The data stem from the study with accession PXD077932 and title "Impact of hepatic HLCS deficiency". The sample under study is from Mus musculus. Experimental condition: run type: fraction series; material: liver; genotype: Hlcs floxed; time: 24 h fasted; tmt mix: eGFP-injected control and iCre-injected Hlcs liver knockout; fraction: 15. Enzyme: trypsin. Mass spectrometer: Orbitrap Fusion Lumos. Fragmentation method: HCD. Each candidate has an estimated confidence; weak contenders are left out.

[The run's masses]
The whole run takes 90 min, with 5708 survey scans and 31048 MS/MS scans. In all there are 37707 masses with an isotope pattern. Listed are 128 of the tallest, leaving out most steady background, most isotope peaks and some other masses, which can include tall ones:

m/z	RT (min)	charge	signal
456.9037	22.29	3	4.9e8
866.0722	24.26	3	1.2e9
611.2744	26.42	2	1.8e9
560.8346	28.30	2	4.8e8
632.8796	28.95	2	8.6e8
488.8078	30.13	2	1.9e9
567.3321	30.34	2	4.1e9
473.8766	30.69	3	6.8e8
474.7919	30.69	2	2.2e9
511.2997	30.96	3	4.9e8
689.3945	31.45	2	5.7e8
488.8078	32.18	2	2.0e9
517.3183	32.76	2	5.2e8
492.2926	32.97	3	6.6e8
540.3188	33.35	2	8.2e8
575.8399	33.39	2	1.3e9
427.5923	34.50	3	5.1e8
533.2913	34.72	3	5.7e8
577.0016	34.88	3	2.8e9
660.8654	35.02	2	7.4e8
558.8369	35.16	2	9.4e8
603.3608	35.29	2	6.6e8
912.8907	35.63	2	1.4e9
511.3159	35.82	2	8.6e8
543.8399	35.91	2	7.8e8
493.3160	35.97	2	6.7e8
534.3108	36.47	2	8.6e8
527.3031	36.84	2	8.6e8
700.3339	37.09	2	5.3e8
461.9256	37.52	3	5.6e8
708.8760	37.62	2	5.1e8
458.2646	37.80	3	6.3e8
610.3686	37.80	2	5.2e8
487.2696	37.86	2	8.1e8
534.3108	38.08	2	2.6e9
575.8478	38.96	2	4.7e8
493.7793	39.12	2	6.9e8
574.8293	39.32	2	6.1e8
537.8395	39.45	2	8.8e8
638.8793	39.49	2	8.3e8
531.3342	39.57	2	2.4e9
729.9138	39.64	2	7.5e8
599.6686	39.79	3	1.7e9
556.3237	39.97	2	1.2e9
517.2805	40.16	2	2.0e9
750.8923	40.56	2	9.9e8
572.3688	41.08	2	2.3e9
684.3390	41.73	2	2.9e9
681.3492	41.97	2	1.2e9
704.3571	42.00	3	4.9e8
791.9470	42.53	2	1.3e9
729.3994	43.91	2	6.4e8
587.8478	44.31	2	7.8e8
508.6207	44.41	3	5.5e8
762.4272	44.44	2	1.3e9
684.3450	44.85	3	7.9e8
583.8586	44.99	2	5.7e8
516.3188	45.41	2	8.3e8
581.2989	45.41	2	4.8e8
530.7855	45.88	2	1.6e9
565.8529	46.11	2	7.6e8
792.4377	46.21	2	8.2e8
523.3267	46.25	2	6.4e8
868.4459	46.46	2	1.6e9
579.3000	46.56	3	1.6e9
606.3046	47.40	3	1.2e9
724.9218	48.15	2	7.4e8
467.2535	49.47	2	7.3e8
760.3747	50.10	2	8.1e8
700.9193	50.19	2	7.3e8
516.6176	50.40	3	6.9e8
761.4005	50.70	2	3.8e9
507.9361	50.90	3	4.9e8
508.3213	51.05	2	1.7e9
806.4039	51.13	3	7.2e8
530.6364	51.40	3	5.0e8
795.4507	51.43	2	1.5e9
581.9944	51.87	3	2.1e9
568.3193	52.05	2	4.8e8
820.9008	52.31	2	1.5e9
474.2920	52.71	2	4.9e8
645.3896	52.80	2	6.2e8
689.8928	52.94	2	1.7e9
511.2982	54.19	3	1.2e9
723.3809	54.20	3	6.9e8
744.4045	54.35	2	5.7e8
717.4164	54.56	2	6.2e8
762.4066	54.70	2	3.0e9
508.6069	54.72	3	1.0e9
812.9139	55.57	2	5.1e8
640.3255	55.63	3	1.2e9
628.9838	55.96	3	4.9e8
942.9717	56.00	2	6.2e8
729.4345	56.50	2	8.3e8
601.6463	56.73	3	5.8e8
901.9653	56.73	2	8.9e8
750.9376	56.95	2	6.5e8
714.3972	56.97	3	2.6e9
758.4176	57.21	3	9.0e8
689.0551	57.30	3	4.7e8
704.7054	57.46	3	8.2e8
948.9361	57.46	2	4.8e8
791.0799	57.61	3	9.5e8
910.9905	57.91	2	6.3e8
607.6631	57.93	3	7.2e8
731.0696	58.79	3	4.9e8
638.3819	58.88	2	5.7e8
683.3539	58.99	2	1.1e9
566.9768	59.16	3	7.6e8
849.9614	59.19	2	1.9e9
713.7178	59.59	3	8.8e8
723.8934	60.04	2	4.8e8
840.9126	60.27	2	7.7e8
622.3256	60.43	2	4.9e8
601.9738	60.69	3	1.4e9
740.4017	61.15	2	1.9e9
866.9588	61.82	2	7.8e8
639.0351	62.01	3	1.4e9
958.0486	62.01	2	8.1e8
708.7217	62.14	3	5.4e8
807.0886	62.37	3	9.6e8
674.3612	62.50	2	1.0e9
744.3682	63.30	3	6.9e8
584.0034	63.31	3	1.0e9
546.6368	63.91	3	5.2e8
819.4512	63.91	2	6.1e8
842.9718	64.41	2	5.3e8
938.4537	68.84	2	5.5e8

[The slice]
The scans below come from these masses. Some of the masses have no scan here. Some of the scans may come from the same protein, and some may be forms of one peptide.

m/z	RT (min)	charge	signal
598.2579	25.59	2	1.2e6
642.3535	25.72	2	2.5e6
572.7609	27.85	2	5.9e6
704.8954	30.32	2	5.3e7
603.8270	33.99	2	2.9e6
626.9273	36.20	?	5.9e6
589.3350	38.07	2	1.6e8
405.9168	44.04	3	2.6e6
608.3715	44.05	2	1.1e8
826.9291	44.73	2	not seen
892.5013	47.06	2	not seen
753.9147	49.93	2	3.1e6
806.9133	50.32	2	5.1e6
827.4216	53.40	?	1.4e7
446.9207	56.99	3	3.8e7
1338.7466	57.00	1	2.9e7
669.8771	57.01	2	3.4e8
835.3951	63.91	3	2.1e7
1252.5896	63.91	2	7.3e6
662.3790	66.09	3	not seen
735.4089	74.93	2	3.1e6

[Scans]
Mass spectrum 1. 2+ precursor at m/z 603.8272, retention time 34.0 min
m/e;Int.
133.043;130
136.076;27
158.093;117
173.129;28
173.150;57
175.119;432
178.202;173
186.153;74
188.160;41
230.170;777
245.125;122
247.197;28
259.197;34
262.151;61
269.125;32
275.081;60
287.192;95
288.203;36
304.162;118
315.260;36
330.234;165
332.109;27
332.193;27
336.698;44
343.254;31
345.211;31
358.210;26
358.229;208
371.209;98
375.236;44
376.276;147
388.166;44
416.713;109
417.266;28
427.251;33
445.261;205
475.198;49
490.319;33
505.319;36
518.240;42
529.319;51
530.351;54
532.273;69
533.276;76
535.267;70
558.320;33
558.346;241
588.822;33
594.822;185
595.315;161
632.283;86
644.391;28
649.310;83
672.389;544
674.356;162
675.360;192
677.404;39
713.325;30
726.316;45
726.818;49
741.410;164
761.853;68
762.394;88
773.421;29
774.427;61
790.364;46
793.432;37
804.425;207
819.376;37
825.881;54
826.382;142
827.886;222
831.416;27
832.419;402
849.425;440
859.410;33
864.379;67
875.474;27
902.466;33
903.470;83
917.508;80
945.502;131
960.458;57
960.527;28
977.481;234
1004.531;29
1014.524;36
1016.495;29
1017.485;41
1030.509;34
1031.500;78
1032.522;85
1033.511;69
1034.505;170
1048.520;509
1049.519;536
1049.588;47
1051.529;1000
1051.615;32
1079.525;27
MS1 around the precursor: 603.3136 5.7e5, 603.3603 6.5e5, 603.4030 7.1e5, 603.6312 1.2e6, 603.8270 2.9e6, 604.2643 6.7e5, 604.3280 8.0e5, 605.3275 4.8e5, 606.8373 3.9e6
Potential peptides:
1. [TMT6plex]-QSLNC[Carbamidomethyl]LSR (prob. 0.99)
Protein: Glutathione S-transferase LANCL1 (Lancl1, O89112)
Fragment ions: 175.119 y1; 262.151 y2; 375.236 y3; 535.267 y4; 649.310 y5; 762.394 y6; 849.425 y7; 358.229 b1; 445.261 b2; 558.346 b3; 672.389 b4; 832.419 b5; 945.502 b6; 158.093 y1-NH3; 245.125 y2-NH3; 358.210 y3-NH3; 518.240 y4-NH3; 632.283 y5-NH3; 831.416 y7-H2O; 427.251 b2-H2O; 1014.524 b7-H2O; 330.234 a1; 417.266 a2; 530.351 a3; 644.391 a4; 804.425 a5; 917.508 a6; 594.822 prec-H2O^2; 595.315 prec-NH3^2; 388.166 int LNC[Carbamidomethyl]; 475.198 int SLNC[Carbamidomethyl]; 133.043 imm(C(cam)); 230.170 cleaved tag
Further peaks fit a co-eluting peptide: [TMT6plex]-ISEDVEER (2+, m/z 603.31): 304.162 y2; 532.273 y4; 674.356 b4; 773.421 b5; 902.466 b6

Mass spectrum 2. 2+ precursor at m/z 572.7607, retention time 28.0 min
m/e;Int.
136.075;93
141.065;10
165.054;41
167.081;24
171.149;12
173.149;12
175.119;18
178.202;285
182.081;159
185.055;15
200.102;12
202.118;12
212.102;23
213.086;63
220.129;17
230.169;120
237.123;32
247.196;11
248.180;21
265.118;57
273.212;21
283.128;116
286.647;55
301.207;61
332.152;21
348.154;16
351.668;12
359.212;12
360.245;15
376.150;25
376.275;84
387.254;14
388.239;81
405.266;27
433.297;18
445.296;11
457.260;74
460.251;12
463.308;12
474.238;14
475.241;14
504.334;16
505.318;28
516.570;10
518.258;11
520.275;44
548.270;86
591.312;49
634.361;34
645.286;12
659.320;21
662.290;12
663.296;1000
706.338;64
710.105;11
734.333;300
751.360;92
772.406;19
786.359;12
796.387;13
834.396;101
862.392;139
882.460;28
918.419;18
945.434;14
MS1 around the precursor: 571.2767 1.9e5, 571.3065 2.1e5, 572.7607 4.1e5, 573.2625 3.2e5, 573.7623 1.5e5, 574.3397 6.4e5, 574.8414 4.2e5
Potential peptides:
1. [TMT6plex]-ASC[Carbamidomethyl]DAQTY (prob. 0.99)
Protein: Electron transfer flavoprotein-ubiquinone oxidoreductase, mitochondrial (Etfdh, Q921G7)
Fragment ions: 182.081 y1; 283.128 y2; 301.207 b1; 388.239 b2; 548.270 b3; 663.296 b4; 734.333 b5; 862.392 b6; 265.118 y2-H2O; 645.286 b4-H2O; 945.434 b7-H2O; 273.212 a1; 360.245 a2; 520.275 a3; 706.338 a5; 834.396 a6; 200.102 int AQ; 136.075 imm(Y); 230.169 cleaved tag

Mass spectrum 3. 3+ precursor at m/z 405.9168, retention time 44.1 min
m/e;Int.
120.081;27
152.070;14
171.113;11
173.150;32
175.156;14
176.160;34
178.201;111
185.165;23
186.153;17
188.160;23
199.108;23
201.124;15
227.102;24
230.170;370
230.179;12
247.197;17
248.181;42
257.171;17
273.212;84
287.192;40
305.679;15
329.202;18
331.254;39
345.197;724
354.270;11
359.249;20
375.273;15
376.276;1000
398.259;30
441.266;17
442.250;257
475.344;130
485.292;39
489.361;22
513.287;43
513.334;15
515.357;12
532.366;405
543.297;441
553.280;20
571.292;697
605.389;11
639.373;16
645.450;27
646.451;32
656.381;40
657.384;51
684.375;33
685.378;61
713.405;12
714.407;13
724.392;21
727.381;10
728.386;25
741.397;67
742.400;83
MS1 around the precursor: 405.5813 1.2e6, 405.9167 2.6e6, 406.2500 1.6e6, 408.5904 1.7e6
Potential peptides:
1. [TMT6plex]-DPELGVK[TMT6plex] (prob. 0.99)
Protein: Elongation factor Tu, mitochondrial (Tufm, Q8BFR5)
Fragment ions: 376.276 y1; 475.344 y2; 532.366 y3; 645.450 y4; 345.197 b1; 442.250 b2; 571.292 b3; 684.375 b4; 741.397 b5; 359.249 y1-NH3; 553.280 b3-H2O; 543.297 a3; 656.381 a4; 713.405 a5; 171.113 int LG; 199.108 int PE-CO; 227.102 int PE; 230.170 cleaved tag

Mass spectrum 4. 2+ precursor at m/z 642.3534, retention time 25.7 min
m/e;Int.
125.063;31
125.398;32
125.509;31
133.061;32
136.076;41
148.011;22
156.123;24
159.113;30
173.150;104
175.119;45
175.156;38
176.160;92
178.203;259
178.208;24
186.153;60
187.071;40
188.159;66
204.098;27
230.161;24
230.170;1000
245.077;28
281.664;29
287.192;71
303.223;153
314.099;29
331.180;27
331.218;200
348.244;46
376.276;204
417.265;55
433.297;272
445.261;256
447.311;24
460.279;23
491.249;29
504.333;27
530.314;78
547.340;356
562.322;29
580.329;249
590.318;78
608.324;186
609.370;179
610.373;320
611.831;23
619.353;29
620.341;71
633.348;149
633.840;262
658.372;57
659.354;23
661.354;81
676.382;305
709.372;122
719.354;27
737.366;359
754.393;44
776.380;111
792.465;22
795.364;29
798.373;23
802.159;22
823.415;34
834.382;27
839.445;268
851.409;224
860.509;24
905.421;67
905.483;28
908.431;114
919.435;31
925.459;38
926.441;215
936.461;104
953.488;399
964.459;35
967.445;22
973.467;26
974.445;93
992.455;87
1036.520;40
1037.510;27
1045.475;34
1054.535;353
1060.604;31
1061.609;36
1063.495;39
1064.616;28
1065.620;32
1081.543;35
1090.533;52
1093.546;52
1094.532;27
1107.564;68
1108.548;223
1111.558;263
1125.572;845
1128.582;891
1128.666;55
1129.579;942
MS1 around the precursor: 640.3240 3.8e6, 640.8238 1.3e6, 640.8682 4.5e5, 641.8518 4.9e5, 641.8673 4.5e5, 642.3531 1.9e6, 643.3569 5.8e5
Potential peptides:
1. [TMT6plex]-TNYENGK[TMT6plex] (prob. 0.99)
Protein: Glutathione S-transferase P 1 (Gstp1, P19157)
Fragment ions: 376.276 y1; 433.297 y2; 547.340 y3; 676.382 y4; 839.445 y5; 953.488 y6; 331.218 b1; 445.261 b2; 608.324 b3; 737.366 b4; 851.409 b5; 908.431 b6; 530.314 y3-NH3; 658.372 y4-H2O; 659.354 y4-NH3; 936.461 y6-NH3; 590.318 b3-H2O; 719.354 b4-H2O; 834.382 b5-NH3; 303.223 a1; 417.265 a2; 580.329 a3; 709.372 a4; 823.415 a5; 633.348 prec-H2O^2; 633.840 prec-NH3^2; 136.076 imm(Y); 230.170 cleaved tag

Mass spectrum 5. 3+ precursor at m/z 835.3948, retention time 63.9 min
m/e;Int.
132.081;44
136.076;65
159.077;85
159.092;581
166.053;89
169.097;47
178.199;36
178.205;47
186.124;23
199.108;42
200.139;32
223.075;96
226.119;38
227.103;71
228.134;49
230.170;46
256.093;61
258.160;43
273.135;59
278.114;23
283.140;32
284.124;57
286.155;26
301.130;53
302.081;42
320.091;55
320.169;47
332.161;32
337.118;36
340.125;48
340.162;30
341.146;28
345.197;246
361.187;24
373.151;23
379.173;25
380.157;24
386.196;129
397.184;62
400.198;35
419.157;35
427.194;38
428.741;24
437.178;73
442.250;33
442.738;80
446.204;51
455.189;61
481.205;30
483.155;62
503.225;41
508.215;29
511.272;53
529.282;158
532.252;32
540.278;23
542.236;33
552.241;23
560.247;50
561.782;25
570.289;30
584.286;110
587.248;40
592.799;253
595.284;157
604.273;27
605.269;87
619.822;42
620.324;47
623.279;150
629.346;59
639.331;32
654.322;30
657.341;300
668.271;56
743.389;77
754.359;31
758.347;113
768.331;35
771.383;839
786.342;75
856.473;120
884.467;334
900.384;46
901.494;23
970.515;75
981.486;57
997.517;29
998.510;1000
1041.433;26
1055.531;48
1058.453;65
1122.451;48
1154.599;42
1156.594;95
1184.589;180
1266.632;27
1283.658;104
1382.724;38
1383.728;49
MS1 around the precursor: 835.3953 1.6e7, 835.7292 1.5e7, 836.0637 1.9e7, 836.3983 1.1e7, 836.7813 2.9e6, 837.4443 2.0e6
Potential peptides:
1. [TMT6plex]-DPSQNINWVVPEGGGGPAYNGM[Oxidation] (prob. 0.99)
Protein: Electron transfer flavoprotein-ubiquinone oxidoreductase, mitochondrial (Etfdh, Q921G7)
Fragment ions: 166.053 y1; 223.075 y2; 337.118 y3; 668.271 y6; 1122.451 y12; 345.197 b1; 442.250 b2; 529.282 b3; 657.341 b4; 771.383 b5; 884.467 b6; 998.510 b7; 1184.589 b8; 1283.658 b9; 1382.724 b10; 159.077 y2-CH4SO; 320.091 y3-NH3; 483.155 y4-NH3; 604.273 y6-CH4SO; 1058.453 y12-CH4SO; 511.272 b3-H2O; 639.331 b4-H2O; 754.359 b5-NH3; 981.486 b7-NH3; 1266.632 b9-NH3; 629.346 a4; 743.389 a5; 856.473 a6; 970.515 a7; 1156.594 a8; 169.097 int PA; 199.108 int PE-CO; 200.139 int NI-CO; 226.119 int GPA; 227.103 int PE; 228.134 int NI; 258.160 int WV-CO; 273.135 int NW-CO; 278.114 int YN; 283.140 int GGPA; 284.124 int PEG; 286.155 int WV; 301.130 int NW; 332.161 int PAY; 341.146 int PEGG; 400.198 int NWV; 427.194 int PSQN; 446.204 int PAYN; 455.189 int PEGGGG; 503.225 int PAYNG; 540.278 int PSQNI; 654.322 int PSQNIN; 136.076 imm(Y); 159.092 imm(W); 230.170 cleaved tag; 1383.728 b10+i

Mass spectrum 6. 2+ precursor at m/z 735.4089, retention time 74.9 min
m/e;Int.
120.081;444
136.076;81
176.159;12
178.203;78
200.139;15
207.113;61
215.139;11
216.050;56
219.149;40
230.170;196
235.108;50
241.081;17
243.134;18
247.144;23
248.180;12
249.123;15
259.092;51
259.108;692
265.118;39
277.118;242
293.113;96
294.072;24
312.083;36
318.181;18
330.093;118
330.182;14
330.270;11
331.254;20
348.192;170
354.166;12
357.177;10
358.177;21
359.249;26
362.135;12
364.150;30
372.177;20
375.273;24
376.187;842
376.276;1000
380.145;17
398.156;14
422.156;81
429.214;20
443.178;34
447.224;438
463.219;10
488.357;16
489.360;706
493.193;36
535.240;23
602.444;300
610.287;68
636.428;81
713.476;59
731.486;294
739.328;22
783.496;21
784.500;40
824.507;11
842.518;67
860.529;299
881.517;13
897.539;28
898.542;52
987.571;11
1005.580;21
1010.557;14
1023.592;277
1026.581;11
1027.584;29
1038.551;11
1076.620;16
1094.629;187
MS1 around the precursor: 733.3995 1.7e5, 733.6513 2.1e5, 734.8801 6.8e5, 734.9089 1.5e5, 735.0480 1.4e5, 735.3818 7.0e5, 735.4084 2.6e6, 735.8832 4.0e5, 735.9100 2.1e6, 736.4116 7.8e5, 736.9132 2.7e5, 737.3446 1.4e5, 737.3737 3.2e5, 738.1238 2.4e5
Potential peptides:
1. [Acetyl]-SFVAYEELIK[TMT6plex] (prob. 0.99)
Protein: tRNA (adenine(58)-N(1))-methyltransferase catalytic subunit TRMT61A (Trmt61a, Q80XC2)
Fragment ions: 376.276 y1; 489.360 y2; 602.444 y3; 731.486 y4; 860.529 y5; 1023.592 y6; 1094.629 y7; 277.118 b2; 376.187 b3; 447.224 b4; 610.287 b5; 739.328 b6; 359.249 y1-NH3; 713.476 y4-H2O; 842.518 y5-H2O; 1005.580 y6-H2O; 1076.620 y7-H2O; 259.108 b2-H2O; 358.177 b3-H2O; 429.214 b4-H2O; 249.123 a2; 348.192 a3; 207.113 int AY-CO; 215.139 int EL-CO; 219.149 int FV-CO; 235.108 int AY; 241.081 int EE-H2O; 243.134 int EL; 247.144 int FV; 259.092 int EE; 265.118 int YE-CO; 293.113 int YE; 318.181 int FVA; 354.166 int EEL-H2O; 364.150 int AYE; 372.177 int EEL; 422.156 int YEE; 463.219 int VAYE; 493.193 int AYEE; 535.240 int YEEL; 120.081 imm(F); 136.076 imm(Y); 230.170 cleaved tag

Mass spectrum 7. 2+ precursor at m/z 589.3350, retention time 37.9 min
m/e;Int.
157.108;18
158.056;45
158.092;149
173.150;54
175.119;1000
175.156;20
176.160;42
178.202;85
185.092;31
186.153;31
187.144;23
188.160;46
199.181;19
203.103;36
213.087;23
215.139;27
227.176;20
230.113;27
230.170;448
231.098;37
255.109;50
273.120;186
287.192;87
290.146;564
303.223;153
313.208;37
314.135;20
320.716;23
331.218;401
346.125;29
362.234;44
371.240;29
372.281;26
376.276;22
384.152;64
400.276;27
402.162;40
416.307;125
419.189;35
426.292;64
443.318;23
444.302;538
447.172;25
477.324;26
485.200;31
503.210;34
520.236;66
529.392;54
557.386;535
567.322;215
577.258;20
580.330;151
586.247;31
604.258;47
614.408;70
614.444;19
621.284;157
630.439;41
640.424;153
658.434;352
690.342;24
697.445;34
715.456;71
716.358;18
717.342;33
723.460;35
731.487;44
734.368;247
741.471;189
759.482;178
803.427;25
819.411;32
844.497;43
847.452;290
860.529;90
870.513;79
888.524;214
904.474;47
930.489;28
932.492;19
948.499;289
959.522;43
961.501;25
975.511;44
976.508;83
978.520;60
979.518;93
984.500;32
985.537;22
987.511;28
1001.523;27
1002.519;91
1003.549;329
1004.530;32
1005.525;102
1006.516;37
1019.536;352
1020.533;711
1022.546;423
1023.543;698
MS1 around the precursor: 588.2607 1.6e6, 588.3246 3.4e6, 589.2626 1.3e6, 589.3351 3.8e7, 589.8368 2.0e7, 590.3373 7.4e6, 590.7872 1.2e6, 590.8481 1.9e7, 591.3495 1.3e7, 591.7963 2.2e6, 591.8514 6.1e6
Potential peptides:
1. [TMT6plex]-TILTTEDR (prob. 0.99)
Protein: Flavin-containing monooxygenase 5 (Fmo5, P97872)
Fragment ions: 175.119 y1; 290.146 y2; 419.189 y3; 520.236 y4; 621.284 y5; 734.368 y6; 847.452 y7; 331.218 b1; 444.302 b2; 557.386 b3; 658.434 b4; 759.482 b5; 888.524 b6; 1003.549 b7; 157.108 y1-H2O; 158.092 y1-NH3; 273.120 y2-NH3; 402.162 y3-NH3; 503.210 y4-NH3; 604.258 y5-NH3; 716.358 y6-H2O; 717.342 y6-NH3; 426.292 b2-H2O; 640.424 b4-H2O; 741.471 b5-H2O; 870.513 b6-H2O; 985.537 b7-H2O; 303.223 a1; 416.307 a2; 529.392 a3; 630.439 a4; 731.487 a5; 860.529 a6; 580.330 prec-H2O^2; 185.092 int TT-H2O; 187.144 int LT-CO; 199.181 int IL-CO; 203.103 int TT; 213.087 int TE-H2O; 215.139 int LT; 227.176 int IL; 231.098 int TE; 346.125 int TED; 447.172 int TTED; 230.170 cleaved tag

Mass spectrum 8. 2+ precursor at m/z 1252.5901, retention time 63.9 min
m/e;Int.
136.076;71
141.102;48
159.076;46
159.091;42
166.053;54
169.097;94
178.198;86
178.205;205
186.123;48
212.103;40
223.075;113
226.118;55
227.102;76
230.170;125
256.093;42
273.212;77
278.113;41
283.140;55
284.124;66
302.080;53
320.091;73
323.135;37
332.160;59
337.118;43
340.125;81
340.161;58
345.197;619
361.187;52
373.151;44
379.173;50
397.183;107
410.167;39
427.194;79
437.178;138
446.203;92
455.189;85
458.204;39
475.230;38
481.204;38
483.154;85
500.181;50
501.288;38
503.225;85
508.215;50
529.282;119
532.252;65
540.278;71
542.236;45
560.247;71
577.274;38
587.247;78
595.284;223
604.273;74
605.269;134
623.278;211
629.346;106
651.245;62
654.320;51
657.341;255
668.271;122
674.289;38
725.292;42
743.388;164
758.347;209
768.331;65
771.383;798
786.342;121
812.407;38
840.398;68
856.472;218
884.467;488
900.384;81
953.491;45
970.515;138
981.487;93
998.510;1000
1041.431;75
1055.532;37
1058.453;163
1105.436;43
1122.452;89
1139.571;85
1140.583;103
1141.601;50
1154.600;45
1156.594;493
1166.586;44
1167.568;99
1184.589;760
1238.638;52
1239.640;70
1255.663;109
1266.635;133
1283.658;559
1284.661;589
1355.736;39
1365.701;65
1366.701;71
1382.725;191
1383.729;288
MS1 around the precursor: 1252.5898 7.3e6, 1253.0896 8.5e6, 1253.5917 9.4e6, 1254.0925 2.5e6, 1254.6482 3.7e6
Same neutral mass as scan 5, in a different charge state and at about the same time. The peaks in common include that scan's b8, b9, b10, y1, y2, y3, y6 and y12.
Potential peptides:
1. [TMT6plex]-DPSQNINWVVPEGGGGPAYNGM[Oxidation] (prob. 0.99)
Protein: Electron transfer flavoprotein-ubiquinone oxidoreductase, mitochondrial (Etfdh, Q921G7)
Fragment ions: 166.053 y1; 223.075 y2; 337.118 y3; 500.181 y4; 668.271 y6; 725.292 y7; 1122.452 y12; 345.197 b1; 529.282 b3; 657.341 b4; 771.383 b5; 884.467 b6; 998.510 b7; 1184.589 b8; 1283.658 b9; 1382.725 b10; 159.076 y2-CH4SO; 320.091 y3-NH3; 483.154 y4-NH3; 604.273 y6-CH4SO; 651.245 y6-NH3; 1058.453 y12-CH4SO; 981.487 b7-NH3; 1166.586 b8-H2O; 1167.568 b8-NH3; 1266.635 b9-NH3; 1365.701 b10-NH3; 501.288 a3; 629.346 a4; 743.388 a5; 856.472 a6; 970.515 a7; 1156.594 a8; 1255.663 a9; 141.102 int PA-CO; 169.097 int PA; 212.103 int GGP; 226.118 int GPA; 227.102 int PE; 278.113 int YN; 283.140 int GGPA; 284.124 int PEG; 332.160 int PAY; 427.194 int PSQN; 446.203 int PAYN; 455.189 int PEGGGG; 503.225 int PAYNG; 540.278 int PSQNI; 654.320 int PSQNIN; 136.076 imm(Y); 159.091 imm(W); 230.170 cleaved tag; 1284.661 b9+i; 1366.701 b10-NH3+i; 1383.729 b10+i

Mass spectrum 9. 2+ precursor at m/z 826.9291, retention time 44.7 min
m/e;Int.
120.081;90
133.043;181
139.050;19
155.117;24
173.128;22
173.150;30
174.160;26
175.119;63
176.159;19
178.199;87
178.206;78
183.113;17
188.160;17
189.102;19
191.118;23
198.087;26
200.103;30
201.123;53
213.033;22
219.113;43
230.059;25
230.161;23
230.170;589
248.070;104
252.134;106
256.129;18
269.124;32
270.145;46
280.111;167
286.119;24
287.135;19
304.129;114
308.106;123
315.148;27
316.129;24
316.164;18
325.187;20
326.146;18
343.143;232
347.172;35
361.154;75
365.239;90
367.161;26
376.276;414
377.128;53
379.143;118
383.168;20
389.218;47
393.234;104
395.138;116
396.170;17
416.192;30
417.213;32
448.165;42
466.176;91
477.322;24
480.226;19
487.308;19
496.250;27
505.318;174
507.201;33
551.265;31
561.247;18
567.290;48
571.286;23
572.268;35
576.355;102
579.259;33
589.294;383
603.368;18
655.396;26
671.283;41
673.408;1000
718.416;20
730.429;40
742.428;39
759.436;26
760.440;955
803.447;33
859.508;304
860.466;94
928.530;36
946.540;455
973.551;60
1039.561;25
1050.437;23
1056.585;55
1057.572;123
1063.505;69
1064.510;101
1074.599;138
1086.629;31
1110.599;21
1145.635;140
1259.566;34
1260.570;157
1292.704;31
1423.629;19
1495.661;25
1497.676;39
Potential peptides:
1. LSC[Carbamidomethyl]FAQSVSPAEK[TMT6plex] (prob. 0.99)
Protein: Fascin (Fscn1, Q61553)
Fragment ions: 376.276 y1; 505.318 y2; 576.355 y3; 673.408 y4; 760.440 y5; 859.508 y6; 946.540 y7; 1074.599 y8; 1145.635 y9; 1292.704 y10; 201.123 b2; 361.154 b3; 579.259 b5; 487.308 y2-H2O; 655.396 y4-H2O; 742.428 y5-H2O; 928.530 y7-H2O; 1056.585 y8-H2O; 1057.572 y8-NH3; 183.113 b2-H2O; 343.143 b3-H2O; 561.247 b5-H2O; 1259.566 b12-H2O; 173.128 a2; 551.265 a5; 191.118 int FA-CO; 200.103 int AQ; 219.113 int FA; 230.059 int SC[Carbamidomethyl]-H2O; 248.070 int SC[Carbamidomethyl]; 256.129 int SPA; 269.124 int AQS-H2O; 280.111 int C[Carbamidomethyl]F-CO; 287.135 int AQS; 308.106 int C[Carbamidomethyl]F; 347.172 int FAQ; 377.128 int SC[Carbamidomethyl]F-H2O; 379.143 int C[Carbamidomethyl]FA; 395.138 int SC[Carbamidomethyl]F; 466.176 int SC[Carbamidomethyl]FA; 507.201 int C[Carbamidomethyl]FAQ; 120.081 imm(F); 133.043 imm(C(cam)); 230.170 cleaved tag

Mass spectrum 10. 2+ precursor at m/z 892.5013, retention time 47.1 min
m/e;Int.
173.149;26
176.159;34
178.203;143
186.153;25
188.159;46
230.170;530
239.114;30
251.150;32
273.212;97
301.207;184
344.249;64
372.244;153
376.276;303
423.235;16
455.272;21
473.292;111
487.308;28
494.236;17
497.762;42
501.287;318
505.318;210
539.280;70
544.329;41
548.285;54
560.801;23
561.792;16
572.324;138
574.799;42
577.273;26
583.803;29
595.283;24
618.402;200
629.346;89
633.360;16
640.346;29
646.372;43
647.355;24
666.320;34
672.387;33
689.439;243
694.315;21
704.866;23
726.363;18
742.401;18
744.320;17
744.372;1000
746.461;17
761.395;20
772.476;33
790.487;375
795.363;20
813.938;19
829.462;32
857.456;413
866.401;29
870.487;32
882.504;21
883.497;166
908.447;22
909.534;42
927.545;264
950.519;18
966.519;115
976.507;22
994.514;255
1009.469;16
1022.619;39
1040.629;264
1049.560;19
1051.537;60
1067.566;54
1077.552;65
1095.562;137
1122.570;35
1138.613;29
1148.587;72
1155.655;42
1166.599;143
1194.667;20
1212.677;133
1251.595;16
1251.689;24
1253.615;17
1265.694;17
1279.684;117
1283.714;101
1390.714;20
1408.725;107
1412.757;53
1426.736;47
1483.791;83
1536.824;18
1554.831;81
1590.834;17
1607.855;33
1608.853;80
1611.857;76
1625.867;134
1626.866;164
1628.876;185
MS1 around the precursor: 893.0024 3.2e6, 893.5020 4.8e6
Potential peptides:
1. [TMT6plex]-AAEAGDLHTALEK[TMT6plex] (prob. 0.99)
Protein: Tetratricopeptide repeat protein 36 (Ttc36, Q8VBW8)
Fragment ions: 376.276 y1; 505.318 y2; 618.402 y3; 689.439 y4; 790.487 y5; 927.545 y6; 1040.629 y7; 1155.655 y8; 1212.677 y9; 1283.714 y10; 1412.757 y11; 1483.791 y12; 742.401 y12^2; 301.207 b1; 372.244 b2; 501.287 b3; 572.324 b4; 629.346 b5; 744.372 b6; 857.456 b7; 994.514 b8; 497.762 b8^2; 1095.562 b9; 548.285 b9^2; 1166.599 b10; 583.803 b10^2; 1279.684 b11; 640.346 b11^2; 1408.725 b12; 704.866 b12^2; 487.308 y2-H2O; 772.476 y5-H2O; 909.534 y6-H2O; 455.272 y6-H2O^2; 1022.619 y7-H2O; 1194.667 y9-H2O; 1265.694 y10-H2O; 633.360 y10-H2O^2; 726.363 b6-H2O; 976.507 b8-H2O; 1077.552 b9-H2O; 539.280 b9-H2O^2; 1148.587 b10-H2O; 574.799 b10-H2O^2; 1390.714 b12-H2O; 273.212 a1; 344.249 a2; 473.292 a3; 544.329 a4; 829.462 a7; 966.519 a8; 1067.566 a9; 1251.689 a11; 883.497 prec-H2O^2; 239.114 int HT; 251.150 int LH; 423.235 int LHTA; 230.170 cleaved tag

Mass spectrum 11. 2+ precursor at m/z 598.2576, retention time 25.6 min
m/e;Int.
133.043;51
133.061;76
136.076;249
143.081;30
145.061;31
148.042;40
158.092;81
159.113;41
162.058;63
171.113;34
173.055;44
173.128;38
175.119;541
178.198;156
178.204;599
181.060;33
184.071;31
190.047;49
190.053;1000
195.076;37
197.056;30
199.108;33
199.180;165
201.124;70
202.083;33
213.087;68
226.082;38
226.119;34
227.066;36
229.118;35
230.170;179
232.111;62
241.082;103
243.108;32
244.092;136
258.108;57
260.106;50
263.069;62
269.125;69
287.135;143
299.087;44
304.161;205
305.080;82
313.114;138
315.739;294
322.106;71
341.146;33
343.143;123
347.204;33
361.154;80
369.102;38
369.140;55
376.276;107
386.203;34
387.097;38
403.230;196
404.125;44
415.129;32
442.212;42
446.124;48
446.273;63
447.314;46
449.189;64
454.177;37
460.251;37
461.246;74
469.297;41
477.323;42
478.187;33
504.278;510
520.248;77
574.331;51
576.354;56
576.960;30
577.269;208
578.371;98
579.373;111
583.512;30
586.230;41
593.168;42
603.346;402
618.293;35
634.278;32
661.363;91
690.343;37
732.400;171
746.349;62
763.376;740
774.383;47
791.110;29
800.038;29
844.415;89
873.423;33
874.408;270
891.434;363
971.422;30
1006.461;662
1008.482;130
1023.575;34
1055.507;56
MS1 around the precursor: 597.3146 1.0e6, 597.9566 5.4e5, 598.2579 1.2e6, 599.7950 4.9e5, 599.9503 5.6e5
Potential peptides:
1. [Acetyl]-M[Oxidation]DQC[Carbamidomethyl]VTVER (prob. 0.99)
Protein: E3 ubiquitin-protein ligase RMND5A (Rmnd5a, Q80YQ8)
Fragment ions: 175.119 y1; 304.161 y2; 403.230 y3; 504.278 y4; 603.346 y5; 763.376 y6; 891.434 y7; 1006.461 y8; 190.053 b1; 305.080 b2; 593.168 b4; 158.092 y1-NH3; 287.135 y2-NH3; 386.203 y3-NH3; 746.349 y6-NH3; 873.423 y7-H2O; 874.408 y7-NH3; 241.082 b2-CH4SO; 369.140 b3-CH4SO; 415.129 b3-H2O; 162.058 a1; 173.128 int VT-CO; 201.124 int VT; 229.118 int VE; 232.111 int C[Carbamidomethyl]V-CO; 244.092 int DQ; 260.106 int C[Carbamidomethyl]V; 343.143 int C[Carbamidomethyl]VT-H2O; 361.154 int C[Carbamidomethyl]VT; 404.125 int DQC[Carbamidomethyl]; 133.043 imm(C(cam))

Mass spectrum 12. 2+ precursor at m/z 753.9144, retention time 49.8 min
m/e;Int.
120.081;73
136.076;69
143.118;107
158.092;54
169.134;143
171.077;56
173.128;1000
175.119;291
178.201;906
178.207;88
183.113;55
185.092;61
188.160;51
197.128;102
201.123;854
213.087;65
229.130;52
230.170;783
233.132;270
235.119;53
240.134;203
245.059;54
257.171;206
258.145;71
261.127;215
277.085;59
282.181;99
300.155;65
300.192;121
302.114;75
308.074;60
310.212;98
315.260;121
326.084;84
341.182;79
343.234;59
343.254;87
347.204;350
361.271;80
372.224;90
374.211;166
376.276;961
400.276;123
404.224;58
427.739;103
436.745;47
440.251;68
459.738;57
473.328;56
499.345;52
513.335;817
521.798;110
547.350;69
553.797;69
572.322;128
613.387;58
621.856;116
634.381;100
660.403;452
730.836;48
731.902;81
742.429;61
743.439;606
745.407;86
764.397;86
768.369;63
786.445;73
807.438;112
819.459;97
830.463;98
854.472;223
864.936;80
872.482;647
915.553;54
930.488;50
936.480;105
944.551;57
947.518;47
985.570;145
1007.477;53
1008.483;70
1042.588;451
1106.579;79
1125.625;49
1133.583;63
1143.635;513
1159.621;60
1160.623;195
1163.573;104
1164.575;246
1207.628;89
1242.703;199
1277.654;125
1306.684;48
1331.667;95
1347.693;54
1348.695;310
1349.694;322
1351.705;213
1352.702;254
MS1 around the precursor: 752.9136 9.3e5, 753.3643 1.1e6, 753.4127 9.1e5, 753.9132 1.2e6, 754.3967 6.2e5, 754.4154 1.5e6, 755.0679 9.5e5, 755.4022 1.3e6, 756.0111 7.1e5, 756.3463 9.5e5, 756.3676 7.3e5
Potential peptides:
1. TVVTGIEM[Oxidation]FHK[TMT6plex] (prob. 0.99)
Protein: Elongation factor Tu, mitochondrial (Tufm, Q8BFR5)
Fragment ions: 376.276 y1; 513.335 y2; 660.403 y3; 807.438 y4; 936.480 y5; 1106.579 y7; 553.797 y7^2; 1207.628 y8; 201.123 b2; 300.192 b3; 743.439 y4-CH4SO; 872.482 y5-CH4SO; 459.738 y5-H2O^2; 985.570 y6-CH4SO; 1042.588 y7-CH4SO; 521.798 y7-CH4SO^2; 1143.635 y8-CH4SO; 1242.703 y9-CH4SO; 183.113 b2-H2O; 282.181 b3-H2O; 440.251 b5-H2O; 930.488 b9-CH4SO; 173.128 a2; 745.407 prec-NH3^2; 240.134 int VTG-H2O; 258.145 int VTG; 300.155 int GIE; 120.081 imm(F); 230.170 cleaved tag

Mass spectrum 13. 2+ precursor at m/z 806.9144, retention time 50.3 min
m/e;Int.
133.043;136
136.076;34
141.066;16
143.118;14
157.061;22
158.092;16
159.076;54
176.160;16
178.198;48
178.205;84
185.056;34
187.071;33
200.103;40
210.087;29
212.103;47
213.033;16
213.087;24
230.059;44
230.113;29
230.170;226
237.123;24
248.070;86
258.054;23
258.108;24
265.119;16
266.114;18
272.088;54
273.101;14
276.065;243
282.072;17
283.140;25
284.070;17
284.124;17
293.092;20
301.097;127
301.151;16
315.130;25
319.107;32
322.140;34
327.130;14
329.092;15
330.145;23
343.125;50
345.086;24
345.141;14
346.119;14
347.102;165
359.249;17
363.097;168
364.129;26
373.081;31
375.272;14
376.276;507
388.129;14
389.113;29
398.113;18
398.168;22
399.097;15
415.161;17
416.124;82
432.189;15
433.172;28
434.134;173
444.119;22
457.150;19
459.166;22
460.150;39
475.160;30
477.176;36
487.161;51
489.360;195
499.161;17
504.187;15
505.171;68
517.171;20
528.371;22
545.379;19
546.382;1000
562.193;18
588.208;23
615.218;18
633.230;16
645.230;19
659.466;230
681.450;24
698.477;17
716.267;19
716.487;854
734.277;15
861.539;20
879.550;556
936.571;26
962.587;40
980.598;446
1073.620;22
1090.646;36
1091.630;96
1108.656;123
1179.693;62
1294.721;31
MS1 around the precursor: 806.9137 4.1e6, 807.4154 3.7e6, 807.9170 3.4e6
Potential peptides:
1. ASC[Carbamidomethyl]DAQTYGIGLK[TMT6plex] (prob. 0.99)
Protein: Electron transfer flavoprotein-ubiquinone oxidoreductase, mitochondrial (Etfdh, Q921G7)
Fragment ions: 376.276 y1; 489.360 y2; 546.382 y3; 659.466 y4; 716.487 y5; 879.550 y6; 980.598 y7; 1108.656 y8; 1179.693 y9; 1294.721 y10; 159.076 b2; 319.107 b3; 434.134 b4; 505.171 b5; 633.230 b6; 734.277 b7; 359.249 y1-NH3; 528.371 y3-H2O; 962.587 y7-H2O; 1090.646 y8-H2O; 1091.630 y8-NH3; 141.066 b2-H2O; 301.097 b3-H2O; 416.124 b4-H2O; 487.161 b5-H2O; 615.218 b6-H2O; 716.267 b7-H2O; 477.176 a5; 187.071 int DA; 200.103 int AQ; 212.103 int QT-H2O; 230.059 int SC[Carbamidomethyl]-H2O; 230.113 int QT; 237.123 int TY-CO; 248.070 int SC[Carbamidomethyl]; 265.119 int TY; 276.065 int C[Carbamidomethyl]D; 283.140 int AQT-H2O; 301.151 int AQT; 315.130 int DAQ; 322.140 int TYG; 345.086 int SC[Carbamidomethyl]D-H2O; 347.102 int C[Carbamidomethyl]DA; 363.097 int SC[Carbamidomethyl]D; 475.160 int C[Carbamidomethyl]DAQ; 133.043 imm(C(cam)); 136.076 imm(Y); 230.170 cleaved tag

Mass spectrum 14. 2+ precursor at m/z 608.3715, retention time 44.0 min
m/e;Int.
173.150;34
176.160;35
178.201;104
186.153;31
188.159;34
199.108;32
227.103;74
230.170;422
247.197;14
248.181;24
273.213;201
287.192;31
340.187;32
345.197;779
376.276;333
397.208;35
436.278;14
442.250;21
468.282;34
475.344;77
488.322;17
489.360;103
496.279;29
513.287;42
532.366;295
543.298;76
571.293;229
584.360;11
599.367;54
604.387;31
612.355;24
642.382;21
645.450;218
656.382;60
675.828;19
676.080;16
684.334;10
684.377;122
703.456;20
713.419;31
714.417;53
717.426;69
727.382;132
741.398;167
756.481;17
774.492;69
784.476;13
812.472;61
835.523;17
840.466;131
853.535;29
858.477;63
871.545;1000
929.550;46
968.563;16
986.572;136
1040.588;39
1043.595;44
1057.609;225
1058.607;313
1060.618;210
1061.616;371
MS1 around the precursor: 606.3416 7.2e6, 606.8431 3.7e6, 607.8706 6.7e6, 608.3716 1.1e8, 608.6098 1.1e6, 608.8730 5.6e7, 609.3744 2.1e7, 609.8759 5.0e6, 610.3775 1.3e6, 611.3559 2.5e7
Same neutral mass as scan 3, in a different charge state and at about the same time. Recurring here: scan 3's b2, b3, b4, b5, y1, y2, y3 and y4.
Potential peptides:
1. [TMT6plex]-DPELGVK[TMT6plex] (prob. 0.99)
Protein: Elongation factor Tu, mitochondrial (Tufm, Q8BFR5)
Fragment ions: 376.276 y1; 475.344 y2; 532.366 y3; 645.450 y4; 774.492 y5; 871.545 y6; 436.278 y6^2; 345.197 b1; 442.250 b2; 571.293 b3; 684.377 b4; 741.398 b5; 840.466 b6; 756.481 y5-H2O; 853.535 y6-H2O; 543.298 a3; 656.382 a4; 812.472 a6; 599.367 prec-H2O^2; 199.108 int PE-CO; 227.103 int PE; 340.187 int PEL; 397.208 int PELG; 496.279 int PELGV; 230.170 cleaved tag

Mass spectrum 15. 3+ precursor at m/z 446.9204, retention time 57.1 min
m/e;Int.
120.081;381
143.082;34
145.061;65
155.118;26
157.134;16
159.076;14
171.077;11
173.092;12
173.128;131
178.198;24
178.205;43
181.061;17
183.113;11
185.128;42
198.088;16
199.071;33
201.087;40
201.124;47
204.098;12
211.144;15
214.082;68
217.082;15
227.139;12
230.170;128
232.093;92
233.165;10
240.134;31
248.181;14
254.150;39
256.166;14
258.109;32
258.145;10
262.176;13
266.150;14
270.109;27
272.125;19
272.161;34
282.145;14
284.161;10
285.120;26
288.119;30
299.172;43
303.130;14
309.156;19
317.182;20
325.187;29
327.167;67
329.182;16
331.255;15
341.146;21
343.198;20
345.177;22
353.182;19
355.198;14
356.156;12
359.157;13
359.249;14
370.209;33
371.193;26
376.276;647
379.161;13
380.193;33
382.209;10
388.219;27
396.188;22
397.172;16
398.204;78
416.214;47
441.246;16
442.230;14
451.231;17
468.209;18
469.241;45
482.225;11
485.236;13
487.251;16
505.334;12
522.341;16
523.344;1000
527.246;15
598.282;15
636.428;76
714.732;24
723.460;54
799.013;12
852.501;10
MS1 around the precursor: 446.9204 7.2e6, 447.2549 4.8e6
Potential peptides:
1. SGSLAAESIFK[TMT6plex] (prob. 0.99)
Protein: Electron transfer flavoprotein-ubiquinone oxidoreductase, mitochondrial (Etfdh, Q921G7)
Fragment ions: 376.276 y1; 523.344 y2; 262.176 y2^2; 636.428 y3; 723.460 y4; 852.501 y5; 145.061 b2; 232.093 b3; 345.177 b4; 416.214 b5; 487.251 b6; 359.249 y1-NH3; 505.334 y2-H2O; 214.082 b3-H2O; 327.167 b4-H2O; 398.204 b5-H2O; 469.241 b6-H2O; 598.282 b7-H2O; 204.098 a3; 317.182 a4; 388.219 a5; 441.246 prec-NH3^3; 143.082 int AA; 157.134 int LA-CO; 173.092 int AE-CO; 173.128 int SL-CO; 183.113 int SL-H2O; 185.128 int LA; 199.071 int ES-H2O; 201.087 int AE; 201.124 int SL; 217.082 int ES; 240.134 int GSL-H2O; 254.150 int SLA-H2O; 256.166 int LAA; 258.145 int GSL; 270.109 int AES-H2O; 272.125 int AAE; 272.161 int SLA; 288.119 int AES; 329.182 int GSLA; 343.198 int SLAA; 359.157 int AAES; 120.081 imm(F); 230.170 cleaved tag

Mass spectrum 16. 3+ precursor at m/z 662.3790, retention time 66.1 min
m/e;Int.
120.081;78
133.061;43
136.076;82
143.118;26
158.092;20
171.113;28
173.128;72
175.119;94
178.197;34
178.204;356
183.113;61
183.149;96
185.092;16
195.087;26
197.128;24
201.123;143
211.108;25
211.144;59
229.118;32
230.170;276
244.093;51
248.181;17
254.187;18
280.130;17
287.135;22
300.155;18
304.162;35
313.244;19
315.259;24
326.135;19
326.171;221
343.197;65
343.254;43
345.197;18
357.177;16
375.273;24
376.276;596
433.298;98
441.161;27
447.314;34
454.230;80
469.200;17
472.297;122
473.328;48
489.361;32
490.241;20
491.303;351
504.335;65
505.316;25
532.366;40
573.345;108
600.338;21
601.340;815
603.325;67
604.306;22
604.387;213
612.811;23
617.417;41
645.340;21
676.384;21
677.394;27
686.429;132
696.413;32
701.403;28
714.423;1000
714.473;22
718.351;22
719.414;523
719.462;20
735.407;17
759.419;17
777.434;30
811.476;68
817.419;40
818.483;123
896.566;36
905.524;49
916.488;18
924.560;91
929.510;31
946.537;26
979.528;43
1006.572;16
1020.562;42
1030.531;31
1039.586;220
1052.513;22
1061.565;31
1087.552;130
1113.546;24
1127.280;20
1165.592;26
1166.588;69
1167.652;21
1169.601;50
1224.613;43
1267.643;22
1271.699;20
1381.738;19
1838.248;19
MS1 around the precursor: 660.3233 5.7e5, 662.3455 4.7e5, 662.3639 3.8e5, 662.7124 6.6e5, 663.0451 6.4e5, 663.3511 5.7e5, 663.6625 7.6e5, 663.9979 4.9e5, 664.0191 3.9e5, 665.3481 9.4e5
Potential peptides:
1. [TMT6plex]-IEEIPLDQVDIDK[TMT6plex] (prob. 0.99)
Protein: Ubiquitin carboxyl-terminal hydrolase 7 (Usp7, Q6A4J8)
Fragment ions: 376.276 y1; 491.303 y2; 604.387 y3; 719.414 y4; 818.483 y5; 946.537 y6; 1061.565 y7; 1271.699 y9; 343.254 b1; 472.297 b2; 601.340 b3; 714.423 b4; 811.476 b5; 924.560 b6; 1039.586 b7; 1167.652 b8; 1381.738 b10; 701.403 y4-H2O; 929.510 y6-NH3; 696.413 b4-H2O; 315.259 a1; 573.345 a3; 686.429 a4; 896.566 a6; 183.149 int IP-CO; 201.123 int LD-CO; 211.144 int IP; 229.118 int LD; 244.093 int DQ; 326.171 int PLD; 357.177 int LDQ; 454.230 int PLDQ; 230.170 cleaved tag

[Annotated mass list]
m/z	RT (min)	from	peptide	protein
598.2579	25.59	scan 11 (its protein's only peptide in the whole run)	[Acetyl]-M[Oxidation]DQC[Carbamidomethyl]VTVER	Rmnd5a (rests on one peptide)
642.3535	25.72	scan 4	[TMT6plex]-TNYENGK[TMT6plex]	Gstp1
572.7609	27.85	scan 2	[TMT6plex]-ASC[Carbamidomethyl]DAQTY	Etfdh
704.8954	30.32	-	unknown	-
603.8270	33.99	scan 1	[TMT6plex]-QSLNC[Carbamidomethyl]LSR	Lancl1
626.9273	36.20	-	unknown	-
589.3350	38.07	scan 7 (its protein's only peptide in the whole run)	[TMT6plex]-TILTTEDR	Fmo5 (rests on one peptide)
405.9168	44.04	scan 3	[TMT6plex]-DPELGVK[TMT6plex]	Tufm
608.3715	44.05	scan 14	[TMT6plex]-DPELGVK[TMT6plex]	Tufm
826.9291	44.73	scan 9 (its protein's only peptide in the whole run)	LSC[Carbamidomethyl]FAQSVSPAEK[TMT6plex]	Fscn1 (rests on one peptide)
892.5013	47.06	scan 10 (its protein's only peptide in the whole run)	[TMT6plex]-AAEAGDLHTALEK[TMT6plex]	Ttc36 (rests on one peptide)
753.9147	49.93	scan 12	TVVTGIEM[Oxidation]FHK[TMT6plex]	Tufm
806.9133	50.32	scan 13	ASC[Carbamidomethyl]DAQTYGIGLK[TMT6plex]	Etfdh
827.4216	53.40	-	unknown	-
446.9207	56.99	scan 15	SGSLAAESIFK[TMT6plex]	Etfdh
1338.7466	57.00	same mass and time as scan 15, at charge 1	SGSLAAESIFK[TMT6plex]	Etfdh
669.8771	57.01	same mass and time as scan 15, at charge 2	SGSLAAESIFK[TMT6plex]	Etfdh
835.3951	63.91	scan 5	[TMT6plex]-DPSQNINWVVPEGGGGPAYNGM[Oxidation]	Etfdh
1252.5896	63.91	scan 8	[TMT6plex]-DPSQNINWVVPEGGGGPAYNGM[Oxidation]	Etfdh
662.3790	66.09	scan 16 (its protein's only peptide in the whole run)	[TMT6plex]-IEEIPLDQVDIDK[TMT6plex]	Usp7 (rests on one peptide)
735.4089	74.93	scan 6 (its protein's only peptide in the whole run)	[Acetyl]-SFVAYEELIK[TMT6plex]	Trmt61a (rests on one peptide)

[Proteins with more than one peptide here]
- Scans 2, 5, 8, 13 and 15: 4 peptides of Electron transfer flavoprotein-ubiquinone oxidoreductase, mitochondrial (Etfdh, Q921G7). These scans cover residues 263-275, 405-415 and 595-616 of its 616 residues.
- Scans 3, 12 and 14: 2 peptides of Elongation factor Tu, mitochondrial (Tufm, Q8BFR5). These scans cover residues 228-234 and 301-311 of its 452 residues.